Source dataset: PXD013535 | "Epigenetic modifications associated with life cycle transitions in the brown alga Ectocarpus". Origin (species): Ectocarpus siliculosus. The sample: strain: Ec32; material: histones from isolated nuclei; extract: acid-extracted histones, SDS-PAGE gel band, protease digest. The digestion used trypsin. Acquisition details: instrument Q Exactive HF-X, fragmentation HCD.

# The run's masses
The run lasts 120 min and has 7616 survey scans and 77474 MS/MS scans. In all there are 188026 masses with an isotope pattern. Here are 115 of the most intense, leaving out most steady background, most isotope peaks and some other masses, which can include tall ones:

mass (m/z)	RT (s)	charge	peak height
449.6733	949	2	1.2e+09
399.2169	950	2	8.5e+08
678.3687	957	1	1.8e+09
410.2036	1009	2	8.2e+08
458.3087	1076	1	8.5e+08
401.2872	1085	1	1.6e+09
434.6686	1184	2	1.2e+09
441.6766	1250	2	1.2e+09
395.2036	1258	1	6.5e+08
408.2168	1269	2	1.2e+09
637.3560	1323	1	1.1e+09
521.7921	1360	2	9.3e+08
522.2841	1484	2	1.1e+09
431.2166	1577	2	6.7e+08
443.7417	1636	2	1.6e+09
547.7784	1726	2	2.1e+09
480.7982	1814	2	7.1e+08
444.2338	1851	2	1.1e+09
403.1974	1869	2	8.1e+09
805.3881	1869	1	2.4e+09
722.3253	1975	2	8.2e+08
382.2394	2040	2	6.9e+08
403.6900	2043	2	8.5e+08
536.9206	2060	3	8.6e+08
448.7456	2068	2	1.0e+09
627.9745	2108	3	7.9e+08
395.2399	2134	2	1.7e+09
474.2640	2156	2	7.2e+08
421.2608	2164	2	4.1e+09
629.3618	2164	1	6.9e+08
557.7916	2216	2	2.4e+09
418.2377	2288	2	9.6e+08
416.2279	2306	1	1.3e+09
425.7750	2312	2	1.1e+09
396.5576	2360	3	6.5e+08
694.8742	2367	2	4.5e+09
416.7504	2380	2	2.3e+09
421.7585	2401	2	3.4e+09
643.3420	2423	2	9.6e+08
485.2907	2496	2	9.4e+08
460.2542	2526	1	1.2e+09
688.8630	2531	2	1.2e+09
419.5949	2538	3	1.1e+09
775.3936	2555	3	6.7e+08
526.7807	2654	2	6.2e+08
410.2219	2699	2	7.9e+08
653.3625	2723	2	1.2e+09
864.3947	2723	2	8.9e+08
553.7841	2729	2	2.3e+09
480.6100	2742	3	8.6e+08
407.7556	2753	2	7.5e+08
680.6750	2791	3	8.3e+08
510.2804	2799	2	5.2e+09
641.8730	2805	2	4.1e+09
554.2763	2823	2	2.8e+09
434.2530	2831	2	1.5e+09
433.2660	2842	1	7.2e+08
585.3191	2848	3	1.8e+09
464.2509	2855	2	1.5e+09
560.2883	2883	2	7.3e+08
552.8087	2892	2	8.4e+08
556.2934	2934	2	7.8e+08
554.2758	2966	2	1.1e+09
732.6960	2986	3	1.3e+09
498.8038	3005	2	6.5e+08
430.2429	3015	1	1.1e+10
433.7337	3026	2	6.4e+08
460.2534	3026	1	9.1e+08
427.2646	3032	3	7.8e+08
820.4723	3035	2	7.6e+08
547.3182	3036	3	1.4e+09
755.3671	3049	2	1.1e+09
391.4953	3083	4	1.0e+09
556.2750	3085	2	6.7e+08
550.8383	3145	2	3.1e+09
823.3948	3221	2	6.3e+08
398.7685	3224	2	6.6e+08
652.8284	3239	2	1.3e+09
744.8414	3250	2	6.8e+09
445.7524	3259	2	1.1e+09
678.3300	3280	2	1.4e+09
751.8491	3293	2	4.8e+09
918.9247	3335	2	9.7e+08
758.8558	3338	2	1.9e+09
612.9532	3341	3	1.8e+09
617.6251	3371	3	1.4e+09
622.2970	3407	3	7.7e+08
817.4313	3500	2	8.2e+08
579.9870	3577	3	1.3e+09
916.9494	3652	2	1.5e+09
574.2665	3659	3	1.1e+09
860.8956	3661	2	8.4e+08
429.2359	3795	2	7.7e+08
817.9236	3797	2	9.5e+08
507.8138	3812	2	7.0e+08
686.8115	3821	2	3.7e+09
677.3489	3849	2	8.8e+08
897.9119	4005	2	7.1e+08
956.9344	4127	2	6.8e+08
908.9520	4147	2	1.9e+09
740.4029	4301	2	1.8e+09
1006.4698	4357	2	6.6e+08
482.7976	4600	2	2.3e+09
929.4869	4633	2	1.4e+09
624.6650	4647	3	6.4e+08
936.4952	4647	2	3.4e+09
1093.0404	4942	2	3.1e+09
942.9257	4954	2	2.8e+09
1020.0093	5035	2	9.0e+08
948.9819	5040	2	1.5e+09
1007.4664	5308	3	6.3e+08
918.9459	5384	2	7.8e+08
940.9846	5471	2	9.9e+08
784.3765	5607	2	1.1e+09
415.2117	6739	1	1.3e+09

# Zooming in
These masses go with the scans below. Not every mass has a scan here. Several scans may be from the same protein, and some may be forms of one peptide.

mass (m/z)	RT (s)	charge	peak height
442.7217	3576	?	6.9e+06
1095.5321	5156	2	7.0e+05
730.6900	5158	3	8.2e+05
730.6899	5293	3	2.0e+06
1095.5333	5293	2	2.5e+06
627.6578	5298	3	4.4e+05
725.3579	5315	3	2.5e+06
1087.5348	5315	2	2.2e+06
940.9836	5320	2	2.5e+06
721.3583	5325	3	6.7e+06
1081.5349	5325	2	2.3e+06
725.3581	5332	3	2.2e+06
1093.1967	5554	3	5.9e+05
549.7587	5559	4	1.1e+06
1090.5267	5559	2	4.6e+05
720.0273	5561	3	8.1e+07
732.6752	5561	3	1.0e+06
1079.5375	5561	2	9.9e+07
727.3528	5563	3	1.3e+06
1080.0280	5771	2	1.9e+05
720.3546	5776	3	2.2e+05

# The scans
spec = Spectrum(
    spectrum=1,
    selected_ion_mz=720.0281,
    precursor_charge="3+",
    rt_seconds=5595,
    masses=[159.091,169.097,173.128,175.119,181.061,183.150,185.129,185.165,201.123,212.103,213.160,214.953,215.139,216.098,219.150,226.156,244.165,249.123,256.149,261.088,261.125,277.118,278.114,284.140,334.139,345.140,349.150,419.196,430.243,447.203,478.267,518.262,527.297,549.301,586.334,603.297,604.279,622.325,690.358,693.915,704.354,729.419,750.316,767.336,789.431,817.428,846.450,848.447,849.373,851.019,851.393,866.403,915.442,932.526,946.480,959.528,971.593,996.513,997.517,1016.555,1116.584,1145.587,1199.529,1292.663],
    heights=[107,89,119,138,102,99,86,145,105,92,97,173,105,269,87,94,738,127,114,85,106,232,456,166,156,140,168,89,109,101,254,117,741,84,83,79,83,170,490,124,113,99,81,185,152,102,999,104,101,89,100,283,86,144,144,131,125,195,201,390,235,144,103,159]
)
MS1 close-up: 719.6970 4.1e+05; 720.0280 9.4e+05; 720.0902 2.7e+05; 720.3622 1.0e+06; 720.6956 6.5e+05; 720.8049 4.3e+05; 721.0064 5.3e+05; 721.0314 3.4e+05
Identified fragments: 159.091 -> immonium W; 169.097 -> AP internal; 226.156 -> y2-H2O; 244.165 -> y2; 249.123 -> FE-CO internal; 261.088 -> b2-NH3; 261.125 -> YP internal; 277.118 -> FE internal; 278.114 -> b2; 284.140 -> PW internal; 334.139 -> FEG internal; 349.150 -> b3; 430.243 -> y3; 447.203 -> YPW internal; 518.262 -> PASYV internal; 527.297 -> y4; 604.279 -> b6; 690.358 -> y5; 750.316 -> b7-NH3; 767.336 -> b7; 789.431 -> y6; 846.450 -> y7; 849.373 -> b8-NH3; 866.403 -> b8; 959.528 -> y8; 1016.555 -> y9; 1145.587 -> y10; 1199.529 -> b11; 1292.663 -> y11
Candidates:
  YNAPASYVFEGIGVYPWPK - 99%

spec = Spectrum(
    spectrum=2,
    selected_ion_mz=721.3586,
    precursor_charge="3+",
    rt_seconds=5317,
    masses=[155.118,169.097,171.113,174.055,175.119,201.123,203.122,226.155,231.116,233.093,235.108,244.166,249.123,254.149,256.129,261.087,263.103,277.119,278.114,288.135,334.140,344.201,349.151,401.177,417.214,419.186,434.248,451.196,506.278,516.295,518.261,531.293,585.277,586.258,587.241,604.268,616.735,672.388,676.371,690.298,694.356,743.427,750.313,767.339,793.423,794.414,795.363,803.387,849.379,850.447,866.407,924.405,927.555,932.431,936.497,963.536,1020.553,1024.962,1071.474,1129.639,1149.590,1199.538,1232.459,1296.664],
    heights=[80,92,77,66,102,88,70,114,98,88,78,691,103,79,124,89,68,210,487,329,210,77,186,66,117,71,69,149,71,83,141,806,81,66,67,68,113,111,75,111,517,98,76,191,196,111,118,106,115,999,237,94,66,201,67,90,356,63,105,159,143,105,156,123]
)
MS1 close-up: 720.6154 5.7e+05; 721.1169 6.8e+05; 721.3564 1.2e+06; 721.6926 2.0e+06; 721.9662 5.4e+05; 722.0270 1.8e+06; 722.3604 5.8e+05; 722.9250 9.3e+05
Against scan 1, this peptide measures about 3.99 Da heavier. The peaks in common include that scan's b2, b3, b6, b7, b8, b11 and y2. Shifted by that mass: that scan's y4 to 531.293, y5 to 694.356, y6 to 793.423, y7 to 850.447, y8 to 963.536.
Identified fragments: 169.097 -> AP internal; 171.113 -> GI internal; 226.155 -> y2-H2O; 244.166 -> y2; 249.123 -> FE-CO internal; 256.129 -> PAS internal; 261.087 -> b2-NH3; 277.119 -> FE internal; 278.114 -> b2; 288.135 -> PW[Trp->Kynurenin] internal; 334.140 -> FEG internal; 349.151 -> b3; 417.214 -> y3-NH3; 451.196 -> YPW[Trp->Kynurenin] internal; 518.261 -> PASYV internal; 531.293 -> y4; 586.258 -> b6-H2O; 587.241 -> b6-NH3; 604.268 -> b6; 694.356 -> y5; 750.313 -> b7-NH3; 767.339 -> b7; 793.423 -> y6; 849.379 -> b8-NH3; 850.447 -> y7; 866.407 -> b8; 963.536 -> y8; 1020.553 -> y9; 1149.590 -> y10; 1199.538 -> b11; 1296.664 -> y11
Candidates:
  YNAPASYVFEGIGVYPW[Trp->Kynurenin]PK - 90%

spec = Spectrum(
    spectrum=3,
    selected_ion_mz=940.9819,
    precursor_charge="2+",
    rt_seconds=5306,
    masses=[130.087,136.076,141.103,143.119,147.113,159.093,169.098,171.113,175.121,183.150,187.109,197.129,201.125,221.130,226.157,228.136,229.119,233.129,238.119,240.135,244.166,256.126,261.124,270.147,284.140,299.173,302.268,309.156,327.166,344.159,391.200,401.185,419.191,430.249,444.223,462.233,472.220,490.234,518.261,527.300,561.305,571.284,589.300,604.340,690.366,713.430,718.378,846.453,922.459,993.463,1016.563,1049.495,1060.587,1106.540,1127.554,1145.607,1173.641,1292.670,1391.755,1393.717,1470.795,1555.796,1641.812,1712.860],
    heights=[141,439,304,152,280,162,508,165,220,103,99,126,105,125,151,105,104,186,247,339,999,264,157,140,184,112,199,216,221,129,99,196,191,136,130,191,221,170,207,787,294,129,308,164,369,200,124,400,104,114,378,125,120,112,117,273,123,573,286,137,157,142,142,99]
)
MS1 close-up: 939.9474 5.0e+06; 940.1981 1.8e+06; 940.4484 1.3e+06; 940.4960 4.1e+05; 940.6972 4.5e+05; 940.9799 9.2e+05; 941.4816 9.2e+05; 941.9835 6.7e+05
Relative to scan 1, this peptide measures about 277.11 Da lighter. Recurring here: scan 1's y2, y3, y4, y5, y7, y9, y10 and y11. Moved by the same mass: scan 1's b6 to 327.166 (b4 here), b7 to 490.234 (b5 here), b8 to 589.300 (b6 here).
Identified fragments: 130.087 -> y1-NH3; 136.076 -> immonium Y; 141.103 -> a2; 143.119 -> GI-CO internal; 147.113 -> y1; 159.093 -> immonium W; 169.098 -> b2; 171.113 -> GI internal; 226.157 -> y2-H2O; 228.136 -> GIG internal; 233.129 -> YP-CO internal; 240.135 -> b3; 244.166 -> y2; 261.124 -> YP internal; 284.140 -> PW internal; 299.173 -> a4; 309.156 -> b4-H2O; 327.166 -> b4; 419.191 -> PASY internal; 430.249 -> y3; 462.233 -> a5; 472.220 -> b5-H2O; 490.234 -> b5; 518.261 -> PASYV internal; 527.300 -> y4; 561.305 -> a6; 571.284 -> b6-H2O; 589.300 -> b6; 690.366 -> y5; 846.453 -> y7; 1016.563 -> y9; 1145.607 -> y10; 1292.670 -> y11; 1391.755 -> y12; 1641.812 -> y14; 1712.860 -> y15
Candidates:
  APASYVFEGIGVYPWPK - 99%

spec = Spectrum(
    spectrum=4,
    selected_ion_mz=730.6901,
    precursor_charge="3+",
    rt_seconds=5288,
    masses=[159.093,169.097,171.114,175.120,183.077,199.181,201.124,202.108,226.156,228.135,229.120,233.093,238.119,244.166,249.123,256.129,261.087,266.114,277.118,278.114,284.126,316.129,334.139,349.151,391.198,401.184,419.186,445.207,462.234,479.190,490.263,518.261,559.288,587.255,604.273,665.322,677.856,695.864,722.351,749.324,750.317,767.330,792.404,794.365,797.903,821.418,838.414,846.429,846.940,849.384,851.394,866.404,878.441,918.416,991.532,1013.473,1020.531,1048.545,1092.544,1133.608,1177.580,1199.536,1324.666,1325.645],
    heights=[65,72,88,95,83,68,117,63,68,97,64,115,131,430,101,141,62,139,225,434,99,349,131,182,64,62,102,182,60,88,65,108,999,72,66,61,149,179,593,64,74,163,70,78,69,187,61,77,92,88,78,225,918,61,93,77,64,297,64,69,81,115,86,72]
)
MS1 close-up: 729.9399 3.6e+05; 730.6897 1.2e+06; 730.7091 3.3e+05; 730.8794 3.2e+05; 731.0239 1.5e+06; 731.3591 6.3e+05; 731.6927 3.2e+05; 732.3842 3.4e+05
Relative to scan 1, this peptide measures about 31.99 Da heavier. Recurring here: scan 1's b2, b3, b6, b7, b8, b11 and y2. Moved by the same mass: scan 1's y3 to 462.234, y4 to 559.288, y5 to 722.351, y6 to 821.418, y7 to 878.441.
Identified fragments: 159.093 -> immonium W; 169.097 -> AP internal; 171.114 -> GI internal; 226.156 -> y2-H2O; 228.135 -> GIG internal; 238.119 -> PAS-H2O internal; 244.166 -> y2; 249.123 -> FE-CO internal; 256.129 -> PAS internal; 261.087 -> b2-NH3; 277.118 -> FE internal; 278.114 -> b2; 316.129 -> PW[Dioxidation] internal; 334.139 -> FEG internal; 349.151 -> b3; 445.207 -> y3-NH3; 462.234 -> y3; 479.190 -> YPW[Dioxidation] internal; 518.261 -> PASYV internal; 559.288 -> y4; 604.273 -> b6; 722.351 -> y5; 749.324 -> b7-H2O; 750.317 -> b7-NH3; 767.330 -> b7; 821.418 -> y6; 838.414 -> a8; 849.384 -> b8-NH3; 866.404 -> b8; 878.441 -> y7; 991.532 -> y8; 1013.473 -> b9; 1048.545 -> y9; 1177.580 -> y10; 1199.536 -> b11; 1324.666 -> y11
Candidates:
  YNAPASYVFEGIGVYPW[Dioxidation]PK - 90%

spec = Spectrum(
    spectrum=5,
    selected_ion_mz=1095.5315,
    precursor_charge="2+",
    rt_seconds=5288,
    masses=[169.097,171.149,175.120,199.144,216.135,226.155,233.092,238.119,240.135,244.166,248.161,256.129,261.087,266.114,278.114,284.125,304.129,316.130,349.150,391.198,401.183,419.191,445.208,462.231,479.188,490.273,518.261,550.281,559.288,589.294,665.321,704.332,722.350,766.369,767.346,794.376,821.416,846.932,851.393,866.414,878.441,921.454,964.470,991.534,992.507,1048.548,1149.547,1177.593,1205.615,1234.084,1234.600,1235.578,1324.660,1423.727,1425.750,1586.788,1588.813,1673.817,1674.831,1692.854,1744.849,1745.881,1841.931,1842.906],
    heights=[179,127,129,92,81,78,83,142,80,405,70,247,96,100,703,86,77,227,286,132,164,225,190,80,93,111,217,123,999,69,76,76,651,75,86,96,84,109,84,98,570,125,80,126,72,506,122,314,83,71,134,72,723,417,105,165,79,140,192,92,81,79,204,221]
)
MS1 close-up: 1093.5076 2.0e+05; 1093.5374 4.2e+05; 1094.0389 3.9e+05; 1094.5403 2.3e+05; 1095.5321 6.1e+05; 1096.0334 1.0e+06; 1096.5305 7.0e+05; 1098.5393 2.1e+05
The same neutral mass as scan 4, in a different charge state and at about the same time. Recurring here: scan 4's y4, y5, y6, y7, y8, y9, y10 and y11.
Identified fragments: 169.097 -> AP internal; 226.155 -> y2-H2O; 238.119 -> PAS-H2O internal; 240.135 -> APA internal; 244.166 -> y2; 256.129 -> PAS internal; 261.087 -> b2-NH3; 278.114 -> b2; 316.130 -> PW[Dioxidation] internal; 349.150 -> b3; 419.191 -> PASY internal; 445.208 -> y3-NH3; 462.231 -> y3; 518.261 -> PASYV internal; 559.288 -> y4; 589.294 -> y10(2+); 722.350 -> y5; 767.346 -> b7; 821.416 -> y6; 866.414 -> b8; 878.441 -> y7; 921.454 -> y16(2+); 991.534 -> y8; 1048.548 -> y9; 1177.593 -> y10; 1324.660 -> y11; 1423.727 -> y12; 1586.788 -> y13; 1673.817 -> y14; 1674.831 -> y14 iso1; 1744.849 -> y15; 1841.931 -> y16
Candidates:
  YNAPASYVFEGIGVYPW[Dioxidation]PK - 90%

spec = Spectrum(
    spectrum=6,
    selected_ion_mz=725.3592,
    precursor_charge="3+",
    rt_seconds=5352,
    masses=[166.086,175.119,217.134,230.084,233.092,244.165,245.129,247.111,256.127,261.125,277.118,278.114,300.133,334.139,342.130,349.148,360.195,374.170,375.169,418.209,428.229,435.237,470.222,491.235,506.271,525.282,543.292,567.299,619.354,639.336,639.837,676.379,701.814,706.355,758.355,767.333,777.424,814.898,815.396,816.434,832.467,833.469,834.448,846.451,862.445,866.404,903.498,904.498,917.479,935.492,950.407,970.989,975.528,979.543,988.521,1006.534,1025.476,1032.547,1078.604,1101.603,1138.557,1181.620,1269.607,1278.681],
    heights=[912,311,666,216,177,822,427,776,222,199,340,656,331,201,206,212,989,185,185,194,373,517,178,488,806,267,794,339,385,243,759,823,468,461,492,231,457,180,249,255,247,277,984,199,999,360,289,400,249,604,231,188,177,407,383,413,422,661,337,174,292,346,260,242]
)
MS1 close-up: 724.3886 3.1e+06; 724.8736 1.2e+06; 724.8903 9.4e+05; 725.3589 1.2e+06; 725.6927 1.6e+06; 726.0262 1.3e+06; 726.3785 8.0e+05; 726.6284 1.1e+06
Against scan 1, the neutral mass is about 15.99 Da heavier. Recurring here: that scan's b2, b3, b7, b8 and y2. Moved by the same mass: scan 1's y4 to 543.292, y5 to 706.355, y7 to 862.445, y8 to 975.528, y9 to 1032.547.
Identified fragments: 244.165 -> y2; 256.127 -> PAS internal; 278.114 -> b2; 334.139 -> FEG internal; 349.148 -> b3; 428.229 -> y3-H2O; 525.282 -> y4-H2O; 543.292 -> y4; 706.355 -> y5; 767.333 -> b7; 862.445 -> y7; 866.404 -> b8; 975.528 -> y8; 1032.547 -> y9
Candidates:
  YNAPASYVFEGIGVYPW[Oxidation]PK - 60%
  YNAPASYVFEGIGVYP[Oxidation]WPK - 15%
The site of the modification is ambiguous.

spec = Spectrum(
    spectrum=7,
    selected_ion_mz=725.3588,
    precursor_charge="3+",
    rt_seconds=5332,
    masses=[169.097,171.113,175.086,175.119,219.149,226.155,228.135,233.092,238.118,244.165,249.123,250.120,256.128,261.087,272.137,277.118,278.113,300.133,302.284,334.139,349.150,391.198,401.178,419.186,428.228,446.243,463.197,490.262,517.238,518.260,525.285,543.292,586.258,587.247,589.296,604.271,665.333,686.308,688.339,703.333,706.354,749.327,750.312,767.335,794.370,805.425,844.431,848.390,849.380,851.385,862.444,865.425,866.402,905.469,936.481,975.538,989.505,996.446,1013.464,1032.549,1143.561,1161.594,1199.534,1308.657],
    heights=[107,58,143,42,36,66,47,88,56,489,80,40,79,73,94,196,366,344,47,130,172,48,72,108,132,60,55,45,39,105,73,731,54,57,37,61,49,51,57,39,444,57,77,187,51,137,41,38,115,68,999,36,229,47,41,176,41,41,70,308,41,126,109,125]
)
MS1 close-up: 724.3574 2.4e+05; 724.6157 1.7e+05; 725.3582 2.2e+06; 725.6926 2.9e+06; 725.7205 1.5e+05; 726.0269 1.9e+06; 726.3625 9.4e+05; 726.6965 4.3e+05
Relative to scan 1, the neutral mass is about 15.99 Da heavier. Shared peaks include that scan's b2, b3, b6, b7, b8, b11 and y2. Moved by the same mass: scan 1's y3 to 446.243, y4 to 543.292, y5 to 706.354, y6 to 805.425, y7 to 862.444.
Identified fragments: 169.097 -> AP internal; 171.113 -> GI internal; 226.155 -> y2-H2O; 228.135 -> GIG internal; 238.118 -> PAS-H2O internal; 244.165 -> y2; 249.123 -> FE-CO internal; 250.120 -> a2; 256.128 -> PAS internal; 261.087 -> b2-NH3; 272.137 -> PW[Oxidation]-CO internal; 277.118 -> FE internal; 278.113 -> b2; 300.133 -> PW[Oxidation] internal; 334.139 -> FEG internal; 349.150 -> b3; 428.228 -> y3-H2O; 446.243 -> y3; 463.197 -> YPW[Oxidation] internal; 517.238 -> b5; 518.260 -> PASYV internal; 525.285 -> y4-H2O; 543.292 -> y4; 586.258 -> b6-H2O; 587.247 -> b6-NH3; 604.271 -> b6; 665.333 -> PASYVF internal; 706.354 -> y5; 749.327 -> b7-H2O; 750.312 -> b7-NH3; 767.335 -> b7; 805.425 -> y6; 848.390 -> b8-H2O; 849.380 -> b8-NH3; 862.444 -> y7; 866.402 -> b8; 996.446 -> b9-NH3; 1013.464 -> b9; 1032.549 -> y9; 1161.594 -> y10; 1199.534 -> b11; 1308.657 -> y11
Candidates:
  YNAPASYVFEGIGVYPW[Oxidation]PK - 90%

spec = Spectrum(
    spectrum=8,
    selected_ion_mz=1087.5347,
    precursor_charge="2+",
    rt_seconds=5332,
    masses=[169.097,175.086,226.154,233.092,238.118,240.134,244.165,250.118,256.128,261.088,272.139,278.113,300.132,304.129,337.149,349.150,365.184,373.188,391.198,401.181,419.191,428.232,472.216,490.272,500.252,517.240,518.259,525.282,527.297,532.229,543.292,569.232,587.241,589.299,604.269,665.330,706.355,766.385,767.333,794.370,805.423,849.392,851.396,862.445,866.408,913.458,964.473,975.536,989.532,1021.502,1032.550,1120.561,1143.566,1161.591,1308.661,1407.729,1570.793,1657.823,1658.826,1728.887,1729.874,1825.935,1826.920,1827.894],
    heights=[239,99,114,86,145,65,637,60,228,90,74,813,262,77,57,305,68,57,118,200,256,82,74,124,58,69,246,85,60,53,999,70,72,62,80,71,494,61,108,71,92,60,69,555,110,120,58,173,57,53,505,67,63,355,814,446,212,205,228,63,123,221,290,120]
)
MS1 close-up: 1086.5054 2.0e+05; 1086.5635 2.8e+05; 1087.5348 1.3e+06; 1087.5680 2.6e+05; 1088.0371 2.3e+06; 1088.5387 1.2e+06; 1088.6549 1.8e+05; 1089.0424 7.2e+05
The same neutral mass as scan 7, in a different charge state and at about the same time. Recurring here: scan 7's y2, y4, y5, y6, y7, y9, y10 and y11.
Identified fragments: 169.097 -> AP internal; 226.154 -> y2-H2O; 238.118 -> PAS-H2O internal; 240.134 -> APA internal; 244.165 -> y2; 250.118 -> a2; 256.128 -> PAS internal; 261.088 -> b2-NH3; 272.139 -> PW[Oxidation]-CO internal; 278.113 -> b2; 300.132 -> PW[Oxidation] internal; 349.150 -> b3; 419.191 -> PASY internal; 517.240 -> b5; 518.259 -> PASYV internal; 525.282 -> y4-H2O; 543.292 -> y4; 587.241 -> b6-NH3; 604.269 -> b6; 665.330 -> PASYVF internal; 706.355 -> y5; 767.333 -> b7; 805.423 -> y6; 862.445 -> y7; 866.408 -> b8; 913.458 -> y16(2+); 975.536 -> y8; 1032.550 -> y9; 1161.591 -> y10; 1308.661 -> y11; 1407.729 -> y12; 1570.793 -> y13; 1657.823 -> y14; 1658.826 -> y14 iso1
Candidates:
  YNAPASYVFEGIGVYPW[Oxidation]PK - 60%
  YNAPASYVFEGIGVYP[Oxidation]WPK - 15%
The site of the modification is ambiguous.

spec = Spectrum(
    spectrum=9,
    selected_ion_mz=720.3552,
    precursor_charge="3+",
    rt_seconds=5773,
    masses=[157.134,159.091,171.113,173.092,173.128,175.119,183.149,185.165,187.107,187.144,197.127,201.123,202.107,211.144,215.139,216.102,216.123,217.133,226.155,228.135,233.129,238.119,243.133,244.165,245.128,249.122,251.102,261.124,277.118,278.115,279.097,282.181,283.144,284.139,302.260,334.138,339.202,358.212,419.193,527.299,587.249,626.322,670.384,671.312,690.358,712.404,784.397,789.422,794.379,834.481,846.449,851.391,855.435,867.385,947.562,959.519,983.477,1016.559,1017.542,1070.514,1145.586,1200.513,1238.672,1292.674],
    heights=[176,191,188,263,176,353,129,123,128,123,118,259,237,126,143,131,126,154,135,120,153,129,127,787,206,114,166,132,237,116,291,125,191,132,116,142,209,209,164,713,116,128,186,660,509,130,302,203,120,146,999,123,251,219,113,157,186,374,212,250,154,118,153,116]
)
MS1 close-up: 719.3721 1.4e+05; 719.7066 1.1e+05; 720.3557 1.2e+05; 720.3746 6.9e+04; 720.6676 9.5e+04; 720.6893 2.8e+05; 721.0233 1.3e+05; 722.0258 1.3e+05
Relative to scan 1, the neutral mass is about 0.98 Da heavier. Recurring here: that scan's y4, y5, y6, y7, y8, y9, y10 and y11. Moved by the same mass: scan 1's b2 to 279.097, b8 to 867.385, b11 to 1200.513.
Identified fragments: 159.091 -> immonium W; 226.155 -> y2-H2O; 228.135 -> GIG internal; 244.165 -> y2; 251.102 -> a2; 279.097 -> b2; 334.138 -> FEG internal; 419.193 -> PASY internal; 527.299 -> y4; 587.249 -> b6-H2O; 690.358 -> y5; 789.422 -> y6; 846.449 -> y7; 867.385 -> b8; 959.519 -> y8; 1016.559 -> y9; 1145.586 -> y10; 1200.513 -> b11; 1292.674 -> y11
Candidates:
  YN[Deamidated]APASYVFEGIGVYPWPK - 95%

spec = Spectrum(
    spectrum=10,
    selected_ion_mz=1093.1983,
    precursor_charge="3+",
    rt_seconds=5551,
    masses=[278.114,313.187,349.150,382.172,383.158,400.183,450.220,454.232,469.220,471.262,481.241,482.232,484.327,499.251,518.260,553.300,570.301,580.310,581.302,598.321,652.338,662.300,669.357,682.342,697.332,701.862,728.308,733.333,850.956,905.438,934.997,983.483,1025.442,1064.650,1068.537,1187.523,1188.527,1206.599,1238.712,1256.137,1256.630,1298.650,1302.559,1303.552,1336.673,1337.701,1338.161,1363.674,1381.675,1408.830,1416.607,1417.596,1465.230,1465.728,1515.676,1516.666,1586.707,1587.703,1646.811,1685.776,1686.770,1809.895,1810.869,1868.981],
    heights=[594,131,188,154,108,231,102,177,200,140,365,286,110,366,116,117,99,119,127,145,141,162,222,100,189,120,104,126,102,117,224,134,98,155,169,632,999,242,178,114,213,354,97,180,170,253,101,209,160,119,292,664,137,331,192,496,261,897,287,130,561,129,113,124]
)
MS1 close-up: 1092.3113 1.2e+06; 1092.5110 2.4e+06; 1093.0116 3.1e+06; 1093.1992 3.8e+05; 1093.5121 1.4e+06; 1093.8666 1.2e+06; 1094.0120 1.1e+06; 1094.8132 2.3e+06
Against scan 1, this peptide measures about 1119.51 Da heavier. Shared peaks include that scan's b2 and b3. Shifted by that mass: scan 1's y2 to 1363.674 (y12 here), y4 to 1646.811 (y14 here).
Identified fragments: 278.114 -> b2; 349.150 -> b3; 450.220 -> y4; 662.300 -> y6; 682.342 -> y12(2+); 733.333 -> y7; 905.438 -> y15(2+); 983.483 -> y17(2+); 1025.442 -> y9; 1068.537 -> y19(2+); 1206.599 -> y21(2+); 1256.137 -> y22(2+); 1256.630 -> y22(2+) iso1; 1363.674 -> y12; 1465.230 -> y26(2+); 1465.728 -> y26(2+) iso1; 1646.811 -> y14
Candidates:
  YNAPASYVFEGIGVYPWPKLYEAPDSESK - 90%
Likely interfering peptide: EGVNVVAVNDPFMDIDYMR, charge 2, m/z 1092.51; its peaks: 400.183 -> b4; 469.220 -> y3; 499.251 -> b5; 598.321 -> b6; 669.357 -> b7; 697.332 -> y5; 1187.523 -> y9; 1302.559 -> y10; 1586.707 -> y13; 1685.776 -> y14

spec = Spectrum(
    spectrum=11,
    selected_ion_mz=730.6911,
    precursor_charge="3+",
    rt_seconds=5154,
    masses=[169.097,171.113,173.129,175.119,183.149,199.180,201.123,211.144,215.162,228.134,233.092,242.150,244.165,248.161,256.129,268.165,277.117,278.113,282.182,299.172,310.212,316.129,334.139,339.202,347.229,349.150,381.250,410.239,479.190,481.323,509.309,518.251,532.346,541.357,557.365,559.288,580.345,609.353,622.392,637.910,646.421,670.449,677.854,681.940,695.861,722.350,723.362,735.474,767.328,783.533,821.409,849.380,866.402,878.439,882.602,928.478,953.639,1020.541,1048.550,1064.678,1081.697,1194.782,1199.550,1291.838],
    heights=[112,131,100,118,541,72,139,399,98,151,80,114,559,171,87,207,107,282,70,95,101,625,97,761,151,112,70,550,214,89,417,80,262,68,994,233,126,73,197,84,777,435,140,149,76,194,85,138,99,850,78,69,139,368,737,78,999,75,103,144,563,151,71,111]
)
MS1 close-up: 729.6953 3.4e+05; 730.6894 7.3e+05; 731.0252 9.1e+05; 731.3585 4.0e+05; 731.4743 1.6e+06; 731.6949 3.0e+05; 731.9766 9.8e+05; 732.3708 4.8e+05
Identified fragments: 244.165 -> y2; 278.113 -> b2; 349.150 -> b3; 559.288 -> y4; 722.350 -> y5; 767.328 -> b7; 849.380 -> b8-NH3; 866.402 -> b8; 878.439 -> y7; 1048.550 -> y9
Candidates:
  YNAPASYVFEGIGVYPW[Dioxidation]PK - 40%

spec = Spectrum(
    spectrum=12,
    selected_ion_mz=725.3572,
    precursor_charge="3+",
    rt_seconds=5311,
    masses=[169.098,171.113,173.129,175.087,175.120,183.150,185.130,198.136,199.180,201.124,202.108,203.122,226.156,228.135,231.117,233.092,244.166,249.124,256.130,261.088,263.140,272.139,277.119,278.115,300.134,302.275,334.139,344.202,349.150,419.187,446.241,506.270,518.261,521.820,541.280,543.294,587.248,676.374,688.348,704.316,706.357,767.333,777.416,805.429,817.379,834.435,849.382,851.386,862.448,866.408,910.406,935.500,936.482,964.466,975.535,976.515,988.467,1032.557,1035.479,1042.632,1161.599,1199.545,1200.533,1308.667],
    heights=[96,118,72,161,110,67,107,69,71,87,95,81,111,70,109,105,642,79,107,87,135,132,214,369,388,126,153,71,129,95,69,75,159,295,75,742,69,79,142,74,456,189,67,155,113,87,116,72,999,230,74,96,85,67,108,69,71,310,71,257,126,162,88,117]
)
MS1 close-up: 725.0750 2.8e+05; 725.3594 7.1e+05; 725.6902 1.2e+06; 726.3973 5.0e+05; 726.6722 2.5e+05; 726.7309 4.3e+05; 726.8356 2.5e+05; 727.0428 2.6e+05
Same precursor as scan 7 and at about the same time. The peaks in common include that scan's y3, y4, y5, y6, y7, y9, y10 and y11.
Identified fragments: 169.098 -> AP internal; 171.113 -> GI internal; 226.156 -> y2-H2O; 228.135 -> GIG internal; 244.166 -> y2; 249.124 -> FE-CO internal; 256.130 -> PAS internal; 261.088 -> b2-NH3; 263.140 -> YV internal; 272.139 -> PW[Oxidation]-CO internal; 277.119 -> FE internal; 278.115 -> b2; 300.134 -> PW[Oxidation] internal; 334.139 -> FEG internal; 349.150 -> b3; 446.241 -> y3; 518.261 -> PASYV internal; 543.294 -> y4; 587.248 -> b6-NH3; 706.357 -> y5; 767.333 -> b7; 805.429 -> y6; 849.382 -> b8-NH3; 862.448 -> y7; 866.408 -> b8; 975.535 -> y8; 1032.557 -> y9; 1161.599 -> y10; 1199.545 -> b11; 1308.667 -> y11
Candidates:
  YNAPASYVFEGIGVYPW[Oxidation]PK - 75%

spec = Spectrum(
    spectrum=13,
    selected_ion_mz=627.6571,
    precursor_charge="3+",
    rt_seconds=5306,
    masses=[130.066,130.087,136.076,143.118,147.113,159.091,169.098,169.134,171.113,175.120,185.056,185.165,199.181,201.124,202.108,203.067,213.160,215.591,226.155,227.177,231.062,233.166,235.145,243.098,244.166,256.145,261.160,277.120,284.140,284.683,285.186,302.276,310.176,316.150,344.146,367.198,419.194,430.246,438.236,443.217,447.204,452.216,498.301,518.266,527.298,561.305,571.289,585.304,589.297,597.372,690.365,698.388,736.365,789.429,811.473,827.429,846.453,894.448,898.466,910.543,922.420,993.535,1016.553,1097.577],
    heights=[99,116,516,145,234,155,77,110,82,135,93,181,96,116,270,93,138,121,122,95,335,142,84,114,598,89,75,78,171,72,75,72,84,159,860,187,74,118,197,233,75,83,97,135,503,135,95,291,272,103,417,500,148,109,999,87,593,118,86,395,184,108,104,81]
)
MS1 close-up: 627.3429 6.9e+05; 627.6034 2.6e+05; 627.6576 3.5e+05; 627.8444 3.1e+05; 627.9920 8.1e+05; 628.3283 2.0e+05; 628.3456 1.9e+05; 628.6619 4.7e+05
Same neutral mass as scan 3, in a different charge state and at about the same time. Recurring here: that scan's b6, y1, y2, y3, y4, y5, y7 and y9.
Identified fragments: 130.087 -> y1-NH3; 136.076 -> immonium Y; 147.113 -> y1; 159.091 -> immonium W; 169.098 -> b2; 226.155 -> y2-H2O; 244.166 -> y2; 419.194 -> PASY internal; 430.246 -> y3; 447.204 -> YPW internal; 518.266 -> PASYV internal; 527.298 -> y4; 561.305 -> a6; 571.289 -> b6-H2O; 589.297 -> b6; 690.365 -> y5; 736.365 -> b7; 789.429 -> y6; 846.453 -> y7; 922.420 -> b9; 1016.553 -> y9
Candidates:
  APASYVFEGIGVYPWPK - 99%

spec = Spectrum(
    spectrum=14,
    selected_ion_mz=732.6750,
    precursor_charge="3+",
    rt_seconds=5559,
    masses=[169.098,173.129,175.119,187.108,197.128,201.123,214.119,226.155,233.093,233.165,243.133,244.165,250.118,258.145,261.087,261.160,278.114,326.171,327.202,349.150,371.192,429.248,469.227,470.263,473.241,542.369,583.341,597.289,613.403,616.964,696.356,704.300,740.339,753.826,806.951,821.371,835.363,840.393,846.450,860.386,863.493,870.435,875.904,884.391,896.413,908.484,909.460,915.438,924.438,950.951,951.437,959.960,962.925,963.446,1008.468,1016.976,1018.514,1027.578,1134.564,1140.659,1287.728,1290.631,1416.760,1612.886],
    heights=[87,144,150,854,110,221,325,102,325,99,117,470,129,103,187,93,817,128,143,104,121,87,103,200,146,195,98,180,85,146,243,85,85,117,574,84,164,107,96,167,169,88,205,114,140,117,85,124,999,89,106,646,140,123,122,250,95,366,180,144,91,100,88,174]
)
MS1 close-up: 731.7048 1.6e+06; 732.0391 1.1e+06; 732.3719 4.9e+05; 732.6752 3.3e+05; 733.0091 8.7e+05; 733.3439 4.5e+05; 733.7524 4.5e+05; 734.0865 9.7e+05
Identified fragments: 226.155 -> y2-H2O; 244.165 -> y2; 250.118 -> a2; 261.087 -> b2-NH3; 278.114 -> b2; 327.202 -> GIGV internal; 349.150 -> b3; 840.393 -> y14(2+); 846.450 -> y7; 875.904 -> y15(2+); 915.438 -> y16-H2O(2+); 924.438 -> y16(2+); 950.951 -> y17-H2O(2+); 951.437 -> y17-NH3(2+); 959.960 -> y17(2+); 1008.468 -> y18-NH3(2+); 1016.976 -> y18(2+)
Candidates:
  YNAPASYVFEGIGVYPWPK + a calcium ion in place of two protons (+37.947 Da) (site open) - 40%

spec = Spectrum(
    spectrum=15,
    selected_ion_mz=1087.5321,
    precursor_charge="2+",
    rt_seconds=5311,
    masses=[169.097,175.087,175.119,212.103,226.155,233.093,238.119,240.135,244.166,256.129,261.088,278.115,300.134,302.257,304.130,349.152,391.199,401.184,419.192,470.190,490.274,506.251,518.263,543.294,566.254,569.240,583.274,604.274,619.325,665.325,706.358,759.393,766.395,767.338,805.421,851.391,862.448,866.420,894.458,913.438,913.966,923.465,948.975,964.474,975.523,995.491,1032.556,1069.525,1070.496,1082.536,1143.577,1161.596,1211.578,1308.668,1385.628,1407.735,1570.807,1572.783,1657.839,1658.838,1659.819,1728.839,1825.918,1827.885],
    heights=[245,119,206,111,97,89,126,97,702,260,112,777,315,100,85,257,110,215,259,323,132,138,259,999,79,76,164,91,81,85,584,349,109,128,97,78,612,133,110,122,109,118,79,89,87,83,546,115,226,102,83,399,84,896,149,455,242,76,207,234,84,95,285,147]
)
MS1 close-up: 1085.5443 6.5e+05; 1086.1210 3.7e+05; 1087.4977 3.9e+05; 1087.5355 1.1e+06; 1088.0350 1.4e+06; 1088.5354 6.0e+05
Same neutral mass as scan 7, in a different charge state and at about the same time. Shared peaks include that scan's y2, y4, y5, y6, y7, y9, y10 and y11.
Identified fragments: 169.097 -> AP internal; 226.155 -> y2-H2O; 238.119 -> PAS-H2O internal; 240.135 -> APA internal; 244.166 -> y2; 256.129 -> PAS internal; 261.088 -> b2-NH3; 278.115 -> b2; 300.134 -> PW[Oxidation] internal; 349.152 -> b3; 419.192 -> PASY internal; 518.263 -> PASYV internal; 543.294 -> y4; 604.274 -> b6; 706.358 -> y5; 767.338 -> b7; 805.421 -> y6; 862.448 -> y7; 948.975 -> y17(2+); 1032.556 -> y9; 1143.577 -> y10-H2O; 1161.596 -> y10; 1308.668 -> y11; 1407.735 -> y12; 1570.807 -> y13; 1657.839 -> y14; 1658.838 -> y14 iso1; 1728.839 -> b16; 1825.918 -> y16
Candidates:
  YNAPASYVFEGIGVYPW[Oxidation]PK - 60%
  YNAPASYVFEGIGVYP[Oxidation]WPK - 15%
The site of the modification is ambiguous.

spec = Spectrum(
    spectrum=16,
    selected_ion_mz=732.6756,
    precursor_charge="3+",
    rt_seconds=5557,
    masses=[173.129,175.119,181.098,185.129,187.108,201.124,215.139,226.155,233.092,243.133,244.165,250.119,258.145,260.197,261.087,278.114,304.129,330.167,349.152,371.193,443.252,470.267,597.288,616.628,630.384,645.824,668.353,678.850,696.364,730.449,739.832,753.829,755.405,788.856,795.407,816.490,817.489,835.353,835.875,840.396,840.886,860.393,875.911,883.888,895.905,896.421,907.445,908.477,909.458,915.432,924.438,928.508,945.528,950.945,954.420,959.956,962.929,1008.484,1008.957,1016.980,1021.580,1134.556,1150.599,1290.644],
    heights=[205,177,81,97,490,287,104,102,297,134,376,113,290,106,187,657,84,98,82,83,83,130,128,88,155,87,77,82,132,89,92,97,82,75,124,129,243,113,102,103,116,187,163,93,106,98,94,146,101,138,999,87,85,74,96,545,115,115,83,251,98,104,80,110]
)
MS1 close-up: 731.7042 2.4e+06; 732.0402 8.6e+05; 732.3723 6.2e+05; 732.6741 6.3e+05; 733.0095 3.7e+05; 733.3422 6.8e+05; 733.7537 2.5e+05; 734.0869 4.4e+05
Identified fragments: 226.155 -> y2-H2O; 244.165 -> y2; 250.119 -> a2; 261.087 -> b2-NH3; 278.114 -> b2; 349.152 -> b3; 616.628 -> y16(3+); 840.396 -> y14(2+); 875.911 -> y15(2+); 915.432 -> y16-H2O(2+); 924.438 -> y16(2+); 950.945 -> y17-H2O(2+); 959.956 -> y17(2+); 1016.980 -> y18(2+)
Candidates:
  YNAPASYVFEGIGVYPWPK, carrying a calcium ion in place of two protons (+37.947 Da) at an undetermined site - 40%

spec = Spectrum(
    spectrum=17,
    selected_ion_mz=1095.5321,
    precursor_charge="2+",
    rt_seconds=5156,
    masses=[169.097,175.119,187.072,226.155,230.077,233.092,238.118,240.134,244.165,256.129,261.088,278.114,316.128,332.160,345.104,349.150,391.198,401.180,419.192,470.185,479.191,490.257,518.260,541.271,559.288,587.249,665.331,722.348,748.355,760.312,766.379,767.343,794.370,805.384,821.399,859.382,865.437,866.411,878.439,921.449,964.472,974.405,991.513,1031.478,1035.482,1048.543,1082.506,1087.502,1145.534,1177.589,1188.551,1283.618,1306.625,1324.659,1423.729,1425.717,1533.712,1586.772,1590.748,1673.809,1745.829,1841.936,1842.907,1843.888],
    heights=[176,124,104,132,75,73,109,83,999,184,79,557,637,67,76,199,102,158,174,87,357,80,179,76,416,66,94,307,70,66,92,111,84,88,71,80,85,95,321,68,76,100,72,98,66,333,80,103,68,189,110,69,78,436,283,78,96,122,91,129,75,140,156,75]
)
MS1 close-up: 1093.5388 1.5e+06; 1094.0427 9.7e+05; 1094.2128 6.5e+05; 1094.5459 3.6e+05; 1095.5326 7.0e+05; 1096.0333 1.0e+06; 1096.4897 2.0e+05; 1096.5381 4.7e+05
Same neutral mass as scan 4, in a different charge state, but 2 min earlier. The peaks in common include that scan's y2, y4, y5, y7, y8, y9, y10 and y11.
Identified fragments: 169.097 -> AP internal; 187.072 -> EG internal; 226.155 -> y2-H2O; 238.118 -> PAS-H2O internal; 240.134 -> APA internal; 244.165 -> y2; 256.129 -> PAS internal; 261.088 -> b2-NH3; 278.114 -> b2; 316.128 -> PW[Dioxidation] internal; 349.150 -> b3; 419.192 -> PASY internal; 479.191 -> YPW[Dioxidation] internal; 518.260 -> PASYV internal; 559.288 -> y4; 587.249 -> b6-NH3; 665.331 -> PASYVF internal; 722.348 -> y5; 767.343 -> b7; 866.411 -> b8; 878.439 -> y7; 921.449 -> y16(2+); 991.513 -> y8; 1048.543 -> y9; 1177.589 -> y10; 1306.625 -> y11-H2O; 1324.659 -> y11; 1423.729 -> y12; 1586.772 -> y13; 1673.809 -> y14; 1841.936 -> y16
Candidates:
  YNAPASYVFEGIGVYPW[Dioxidation]PK - 90%

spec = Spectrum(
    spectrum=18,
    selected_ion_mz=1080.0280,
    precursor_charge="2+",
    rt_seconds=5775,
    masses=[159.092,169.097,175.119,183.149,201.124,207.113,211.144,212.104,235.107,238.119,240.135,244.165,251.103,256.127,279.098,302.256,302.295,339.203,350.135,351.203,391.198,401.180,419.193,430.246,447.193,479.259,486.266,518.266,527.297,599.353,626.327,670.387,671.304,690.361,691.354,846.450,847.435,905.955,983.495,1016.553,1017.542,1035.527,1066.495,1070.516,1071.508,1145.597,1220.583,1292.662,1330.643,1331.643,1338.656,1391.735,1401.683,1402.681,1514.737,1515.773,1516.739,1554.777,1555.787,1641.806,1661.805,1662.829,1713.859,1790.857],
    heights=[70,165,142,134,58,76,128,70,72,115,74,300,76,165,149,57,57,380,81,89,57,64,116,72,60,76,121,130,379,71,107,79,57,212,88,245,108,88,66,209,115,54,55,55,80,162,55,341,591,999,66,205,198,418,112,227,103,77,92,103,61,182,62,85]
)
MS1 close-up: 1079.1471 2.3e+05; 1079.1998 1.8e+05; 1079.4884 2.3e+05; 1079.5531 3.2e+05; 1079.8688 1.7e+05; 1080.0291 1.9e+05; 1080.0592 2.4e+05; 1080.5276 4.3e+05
Same neutral mass as scan 9, at another charge and at about the same time. Recurring here: scan 9's b2, y2, y4, y5, y7, y9, y10 and y11.
Identified fragments: 159.092 -> immonium W; 238.119 -> PAS-H2O internal; 240.135 -> APA internal; 244.165 -> y2; 251.103 -> a2; 256.127 -> PAS internal; 279.098 -> b2; 350.135 -> b3; 419.193 -> a4; 430.246 -> y3; 447.193 -> b4; 527.297 -> y4; 690.361 -> y5; 846.450 -> y7; 1016.553 -> y9; 1071.508 -> parent-NH3(2+); 1145.597 -> y10; 1292.662 -> y11; 1391.735 -> y12
Candidates:
  YN[Deamidated]APASYVFEGIGVYPWPK - 98%

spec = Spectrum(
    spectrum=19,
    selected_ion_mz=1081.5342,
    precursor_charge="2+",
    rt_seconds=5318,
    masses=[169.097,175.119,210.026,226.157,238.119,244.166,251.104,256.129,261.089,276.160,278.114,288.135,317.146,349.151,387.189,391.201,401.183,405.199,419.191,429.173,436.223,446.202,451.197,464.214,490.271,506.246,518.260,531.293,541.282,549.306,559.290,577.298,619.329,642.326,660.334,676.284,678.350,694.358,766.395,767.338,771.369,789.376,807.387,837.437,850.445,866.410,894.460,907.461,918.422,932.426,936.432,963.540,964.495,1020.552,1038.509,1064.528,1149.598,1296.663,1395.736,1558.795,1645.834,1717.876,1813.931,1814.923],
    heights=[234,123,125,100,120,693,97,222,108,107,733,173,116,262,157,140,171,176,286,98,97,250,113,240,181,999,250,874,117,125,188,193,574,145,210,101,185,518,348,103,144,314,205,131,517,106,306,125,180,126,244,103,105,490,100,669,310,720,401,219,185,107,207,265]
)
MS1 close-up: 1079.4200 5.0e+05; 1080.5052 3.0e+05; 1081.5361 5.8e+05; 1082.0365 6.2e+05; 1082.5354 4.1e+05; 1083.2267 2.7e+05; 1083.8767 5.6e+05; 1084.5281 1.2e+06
Same neutral mass as scan 2, in a different charge state and at about the same time. Shared peaks include scan 2's y2, y4, y5, y7, y8, y9, y10 and y11.
Identified fragments: 169.097 -> AP internal; 226.157 -> y2-H2O; 238.119 -> PAS-H2O internal; 244.166 -> y2; 251.104 -> SY internal; 256.129 -> PAS internal; 261.089 -> b2-NH3; 278.114 -> b2; 288.135 -> PW[Trp->Kynurenin] internal; 349.151 -> b3; 419.191 -> PASY internal; 429.173 -> b4-NH3; 446.202 -> b4; 451.197 -> YPW[Trp->Kynurenin] internal; 518.260 -> PASYV internal; 531.293 -> y4; 694.358 -> y5; 767.338 -> b7; 850.445 -> y7; 866.410 -> b8; 907.461 -> y16(2+); 963.540 -> y8; 1020.552 -> y9; 1149.598 -> y10; 1296.663 -> y11; 1395.736 -> y12; 1558.795 -> y13; 1645.834 -> y14; 1813.931 -> y16; 1814.923 -> y16 iso1
Candidates:
  YNAPASYVFEGIGVYPW[Trp->Kynurenin]PK - 90%

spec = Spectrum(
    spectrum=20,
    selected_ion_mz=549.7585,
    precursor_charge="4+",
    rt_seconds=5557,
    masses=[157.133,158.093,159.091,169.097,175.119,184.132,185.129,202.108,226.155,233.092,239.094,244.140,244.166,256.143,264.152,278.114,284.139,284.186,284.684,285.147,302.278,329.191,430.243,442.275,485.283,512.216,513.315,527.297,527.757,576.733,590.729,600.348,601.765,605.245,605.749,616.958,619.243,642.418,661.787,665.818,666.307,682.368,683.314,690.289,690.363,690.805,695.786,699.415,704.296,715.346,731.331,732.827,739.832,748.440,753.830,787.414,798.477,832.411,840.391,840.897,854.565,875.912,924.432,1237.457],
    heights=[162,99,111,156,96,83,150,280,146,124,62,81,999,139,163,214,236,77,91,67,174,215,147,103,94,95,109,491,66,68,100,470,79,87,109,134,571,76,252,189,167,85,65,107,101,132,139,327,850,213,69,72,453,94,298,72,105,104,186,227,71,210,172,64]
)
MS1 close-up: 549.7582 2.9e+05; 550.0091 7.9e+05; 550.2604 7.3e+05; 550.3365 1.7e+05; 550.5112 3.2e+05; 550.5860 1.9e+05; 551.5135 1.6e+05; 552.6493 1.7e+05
Compared with scan 1, this peptide measures about 37.94 Da heavier. Recurring here: that scan's b2, y2, y3, y4 and y5.
Identified fragments: 159.091 -> immonium W; 226.155 -> y2-H2O; 244.166 -> y2; 264.152 -> y4(2+); 278.114 -> b2; 430.243 -> y3; 527.297 -> y4; 665.818 -> y11(2+); 690.363 -> y5; 715.346 -> y12(2+); 840.391 -> y14(2+); 840.897 -> y14(2+) iso1; 875.912 -> y15(2+); 924.432 -> y16(2+)
Candidates:
  YNAPASYVFEGIGVYPWPK plus a calcium ion in place of two protons (+37.947 Da), site not determined - 90%

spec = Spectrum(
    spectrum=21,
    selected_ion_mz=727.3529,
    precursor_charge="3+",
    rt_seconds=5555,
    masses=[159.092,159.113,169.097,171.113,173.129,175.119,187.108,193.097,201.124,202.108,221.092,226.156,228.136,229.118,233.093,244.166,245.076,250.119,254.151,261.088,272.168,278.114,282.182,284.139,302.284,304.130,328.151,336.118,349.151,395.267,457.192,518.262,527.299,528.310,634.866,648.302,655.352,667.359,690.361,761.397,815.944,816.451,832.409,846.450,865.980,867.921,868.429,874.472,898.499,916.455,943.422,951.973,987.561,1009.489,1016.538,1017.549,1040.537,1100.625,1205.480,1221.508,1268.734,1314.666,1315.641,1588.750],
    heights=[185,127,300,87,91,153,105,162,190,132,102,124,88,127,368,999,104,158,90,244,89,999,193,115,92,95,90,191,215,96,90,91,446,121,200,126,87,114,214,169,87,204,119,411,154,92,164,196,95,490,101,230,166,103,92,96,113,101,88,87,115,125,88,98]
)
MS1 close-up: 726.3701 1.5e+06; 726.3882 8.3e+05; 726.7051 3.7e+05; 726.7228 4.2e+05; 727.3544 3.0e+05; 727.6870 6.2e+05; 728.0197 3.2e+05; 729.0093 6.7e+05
Compared with scan 1, this peptide measures about 21.97 Da heavier. The peaks in common include scan 1's b2, b3, y2, y4, y5 and y7. Shifted by that mass: scan 1's b11 to 1221.508, y11 to 1314.666.
Identified fragments: 159.092 -> immonium W; 169.097 -> AP internal; 171.113 -> GI internal; 226.156 -> y2-H2O; 228.136 -> GIG internal; 244.166 -> y2; 250.119 -> a2; 261.088 -> b2-NH3; 278.114 -> b2; 284.139 -> PW internal; 349.151 -> b3; 518.262 -> PASYV internal; 527.299 -> y4; 690.361 -> y5; 832.409 -> y14(2+); 846.450 -> y7; 867.921 -> y15(2+); 868.429 -> y15(2+) iso1; 916.455 -> y16(2+); 951.973 -> y17(2+); 1221.508 -> b11; 1314.666 -> y11
Candidates:
  YNAPASYVFEGIGVYPWPK plus a sodium ion in place of a proton (+21.982 Da), site not determined - 90%

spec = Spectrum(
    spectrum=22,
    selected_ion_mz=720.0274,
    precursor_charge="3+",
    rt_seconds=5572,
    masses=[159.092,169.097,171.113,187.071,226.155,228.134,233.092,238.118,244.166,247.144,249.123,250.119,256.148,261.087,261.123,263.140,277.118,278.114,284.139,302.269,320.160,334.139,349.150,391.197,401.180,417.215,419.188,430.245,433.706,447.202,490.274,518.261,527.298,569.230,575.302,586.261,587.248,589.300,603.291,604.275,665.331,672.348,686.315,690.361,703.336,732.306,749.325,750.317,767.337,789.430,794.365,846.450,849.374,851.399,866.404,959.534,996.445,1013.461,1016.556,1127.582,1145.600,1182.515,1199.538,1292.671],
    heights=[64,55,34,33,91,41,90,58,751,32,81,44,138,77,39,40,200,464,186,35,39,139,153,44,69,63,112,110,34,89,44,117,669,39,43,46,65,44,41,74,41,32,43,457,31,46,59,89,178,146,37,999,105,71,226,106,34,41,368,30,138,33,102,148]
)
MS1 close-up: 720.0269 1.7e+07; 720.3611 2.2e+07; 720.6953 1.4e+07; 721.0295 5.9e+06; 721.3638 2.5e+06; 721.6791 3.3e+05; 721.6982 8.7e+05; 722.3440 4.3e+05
The same precursor as scan 1 and at about the same time. The peaks in common include that scan's y4, y5, y6, y7, y8, y9, y10 and y11.
Identified fragments: 159.092 -> immonium W; 169.097 -> AP internal; 171.113 -> GI internal; 187.071 -> EG internal; 226.155 -> y2-H2O; 228.134 -> GIG internal; 244.166 -> y2; 247.144 -> VF internal; 249.123 -> FE-CO internal; 250.119 -> a2; 261.087 -> b2-NH3; 261.123 -> YP internal; 263.140 -> YV internal; 277.118 -> FE internal; 278.114 -> b2; 284.139 -> PW internal; 320.160 -> GVY internal; 334.139 -> FEG internal; 349.150 -> b3; 417.215 -> GVYP internal; 430.245 -> y3; 447.202 -> YPW internal; 518.261 -> PASYV internal; 527.298 -> y4; 586.261 -> b6-H2O; 587.248 -> b6-NH3; 604.275 -> b6; 665.331 -> PASYVF internal; 690.361 -> y5; 749.325 -> b7-H2O; 750.317 -> b7-NH3; 767.337 -> b7; 789.430 -> y6; 846.450 -> y7; 849.374 -> b8-NH3; 866.404 -> b8; 959.534 -> y8; 996.445 -> b9-NH3; 1016.556 -> y9; 1127.582 -> y10-H2O; 1145.600 -> y10; 1182.515 -> b11-NH3; 1199.538 -> b11; 1292.671 -> y11
Candidates:
  YNAPASYVFEGIGVYPWPK - 99%

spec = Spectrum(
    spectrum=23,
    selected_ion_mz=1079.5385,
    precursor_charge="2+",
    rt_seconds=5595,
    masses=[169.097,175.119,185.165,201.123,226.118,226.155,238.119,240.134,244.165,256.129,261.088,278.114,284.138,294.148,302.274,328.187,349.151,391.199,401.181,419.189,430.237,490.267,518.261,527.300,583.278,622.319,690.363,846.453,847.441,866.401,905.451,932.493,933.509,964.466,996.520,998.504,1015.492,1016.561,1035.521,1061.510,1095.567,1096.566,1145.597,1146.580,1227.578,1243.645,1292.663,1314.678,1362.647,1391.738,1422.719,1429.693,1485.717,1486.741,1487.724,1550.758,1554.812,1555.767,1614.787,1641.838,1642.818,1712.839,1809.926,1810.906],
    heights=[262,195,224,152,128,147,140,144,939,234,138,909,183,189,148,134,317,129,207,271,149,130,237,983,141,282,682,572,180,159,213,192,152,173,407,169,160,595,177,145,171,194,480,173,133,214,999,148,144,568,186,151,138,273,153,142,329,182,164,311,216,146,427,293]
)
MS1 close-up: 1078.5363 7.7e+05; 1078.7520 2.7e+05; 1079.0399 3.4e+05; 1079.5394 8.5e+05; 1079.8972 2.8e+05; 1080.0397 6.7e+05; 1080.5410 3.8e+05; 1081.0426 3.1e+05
Same neutral mass as scan 1, at another charge and at about the same time. The peaks in common include that scan's y2, y3, y4, y5, y7, y9, y10 and y11.
Identified fragments: 169.097 -> AP internal; 226.155 -> y2-H2O; 238.119 -> PAS-H2O internal; 240.134 -> APA internal; 244.165 -> y2; 256.129 -> PAS internal; 261.088 -> b2-NH3; 278.114 -> b2; 284.138 -> PW internal; 349.151 -> b3; 430.237 -> y3; 518.261 -> PASYV internal; 527.300 -> y4; 690.363 -> y5; 846.453 -> y7; 866.401 -> b8; 905.451 -> y16(2+); 1016.561 -> y9; 1145.597 -> y10; 1292.663 -> y11; 1391.738 -> y12; 1554.812 -> y13; 1641.838 -> y14; 1712.839 -> y15; 1809.926 -> y16
Candidates:
  YNAPASYVFEGIGVYPWPK - 99%

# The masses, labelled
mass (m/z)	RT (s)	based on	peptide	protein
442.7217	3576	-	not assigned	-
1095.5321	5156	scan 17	YNAPASYVFEGIGVYPW[Dioxidation]PK	Uncharacterized protein (D8LCE7)
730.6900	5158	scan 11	YNAPASYVFEGIGVYPW[Dioxidation]PK (only a guess)	Uncharacterized protein (D8LCE7), if the peptide is right
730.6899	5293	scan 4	YNAPASYVFEGIGVYPW[Dioxidation]PK	Uncharacterized protein (D8LCE7)
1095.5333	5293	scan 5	YNAPASYVFEGIGVYPW[Dioxidation]PK	Uncharacterized protein (D8LCE7)
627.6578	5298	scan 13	APASYVFEGIGVYPWPK	Uncharacterized protein (D8LCE7)
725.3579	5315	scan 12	YNAPASYVFEGIGVYPW[Oxidation]PK (uncertain)	Uncharacterized protein (D8LCE7), if the peptide is right
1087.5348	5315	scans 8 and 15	YNAPASYVFEGIGVYPW[Oxidation]PK (uncertain)	Uncharacterized protein (D8LCE7), if the peptide is right
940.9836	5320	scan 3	APASYVFEGIGVYPWPK	Uncharacterized protein (D8LCE7)
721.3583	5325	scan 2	YNAPASYVFEGIGVYPW[Trp->Kynurenin]PK	Uncharacterized protein (D8LCE7)
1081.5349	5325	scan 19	YNAPASYVFEGIGVYPW[Trp->Kynurenin]PK	Uncharacterized protein (D8LCE7)
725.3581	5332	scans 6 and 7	YNAPASYVFEGIGVYPW[Oxidation]PK	Uncharacterized protein (D8LCE7)
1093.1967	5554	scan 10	YNAPASYVFEGIGVYPWPKLYEAPDSESK	Uncharacterized protein (D8LCE7)
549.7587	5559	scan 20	YNAPASYVFEGIGVYPWPK + a calcium ion in place of two protons (+37.947 Da) (site open)	Uncharacterized protein (D8LCE7)
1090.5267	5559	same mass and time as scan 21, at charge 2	YNAPASYVFEGIGVYPWPK plus a sodium ion in place of a proton (+21.982 Da), site not determined	Uncharacterized protein (D8LCE7)
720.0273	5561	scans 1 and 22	YNAPASYVFEGIGVYPWPK	Uncharacterized protein (D8LCE7)
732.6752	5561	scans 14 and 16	YNAPASYVFEGIGVYPWPK with a calcium ion in place of two protons (+37.947 Da); the site is not settled (only a guess)	Uncharacterized protein (D8LCE7), if the peptide is right
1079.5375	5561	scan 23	YNAPASYVFEGIGVYPWPK	Uncharacterized protein (D8LCE7)
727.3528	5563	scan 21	YNAPASYVFEGIGVYPWPK and a sodium ion in place of a proton (+21.982 Da), position not fixed by the fragments	Uncharacterized protein (D8LCE7)
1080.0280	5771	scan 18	YN[Deamidated]APASYVFEGIGVYPWPK	Uncharacterized protein (D8LCE7)
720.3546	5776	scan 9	YN[Deamidated]APASYVFEGIGVYPWPK	Uncharacterized protein (D8LCE7)

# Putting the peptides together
- Scans 1, 2, 3, 4, 5, 7, 9, 10, 13, 17, 18, 19, 20, 21, 22 and 23: 3 peptides of Uncharacterized protein (Esi_0103_0021, D8LCE7). These scans cover residues 63-91 of its 430 residues. Scans 6, 8, 11, 12, 14, 15 and 16 may belong here too.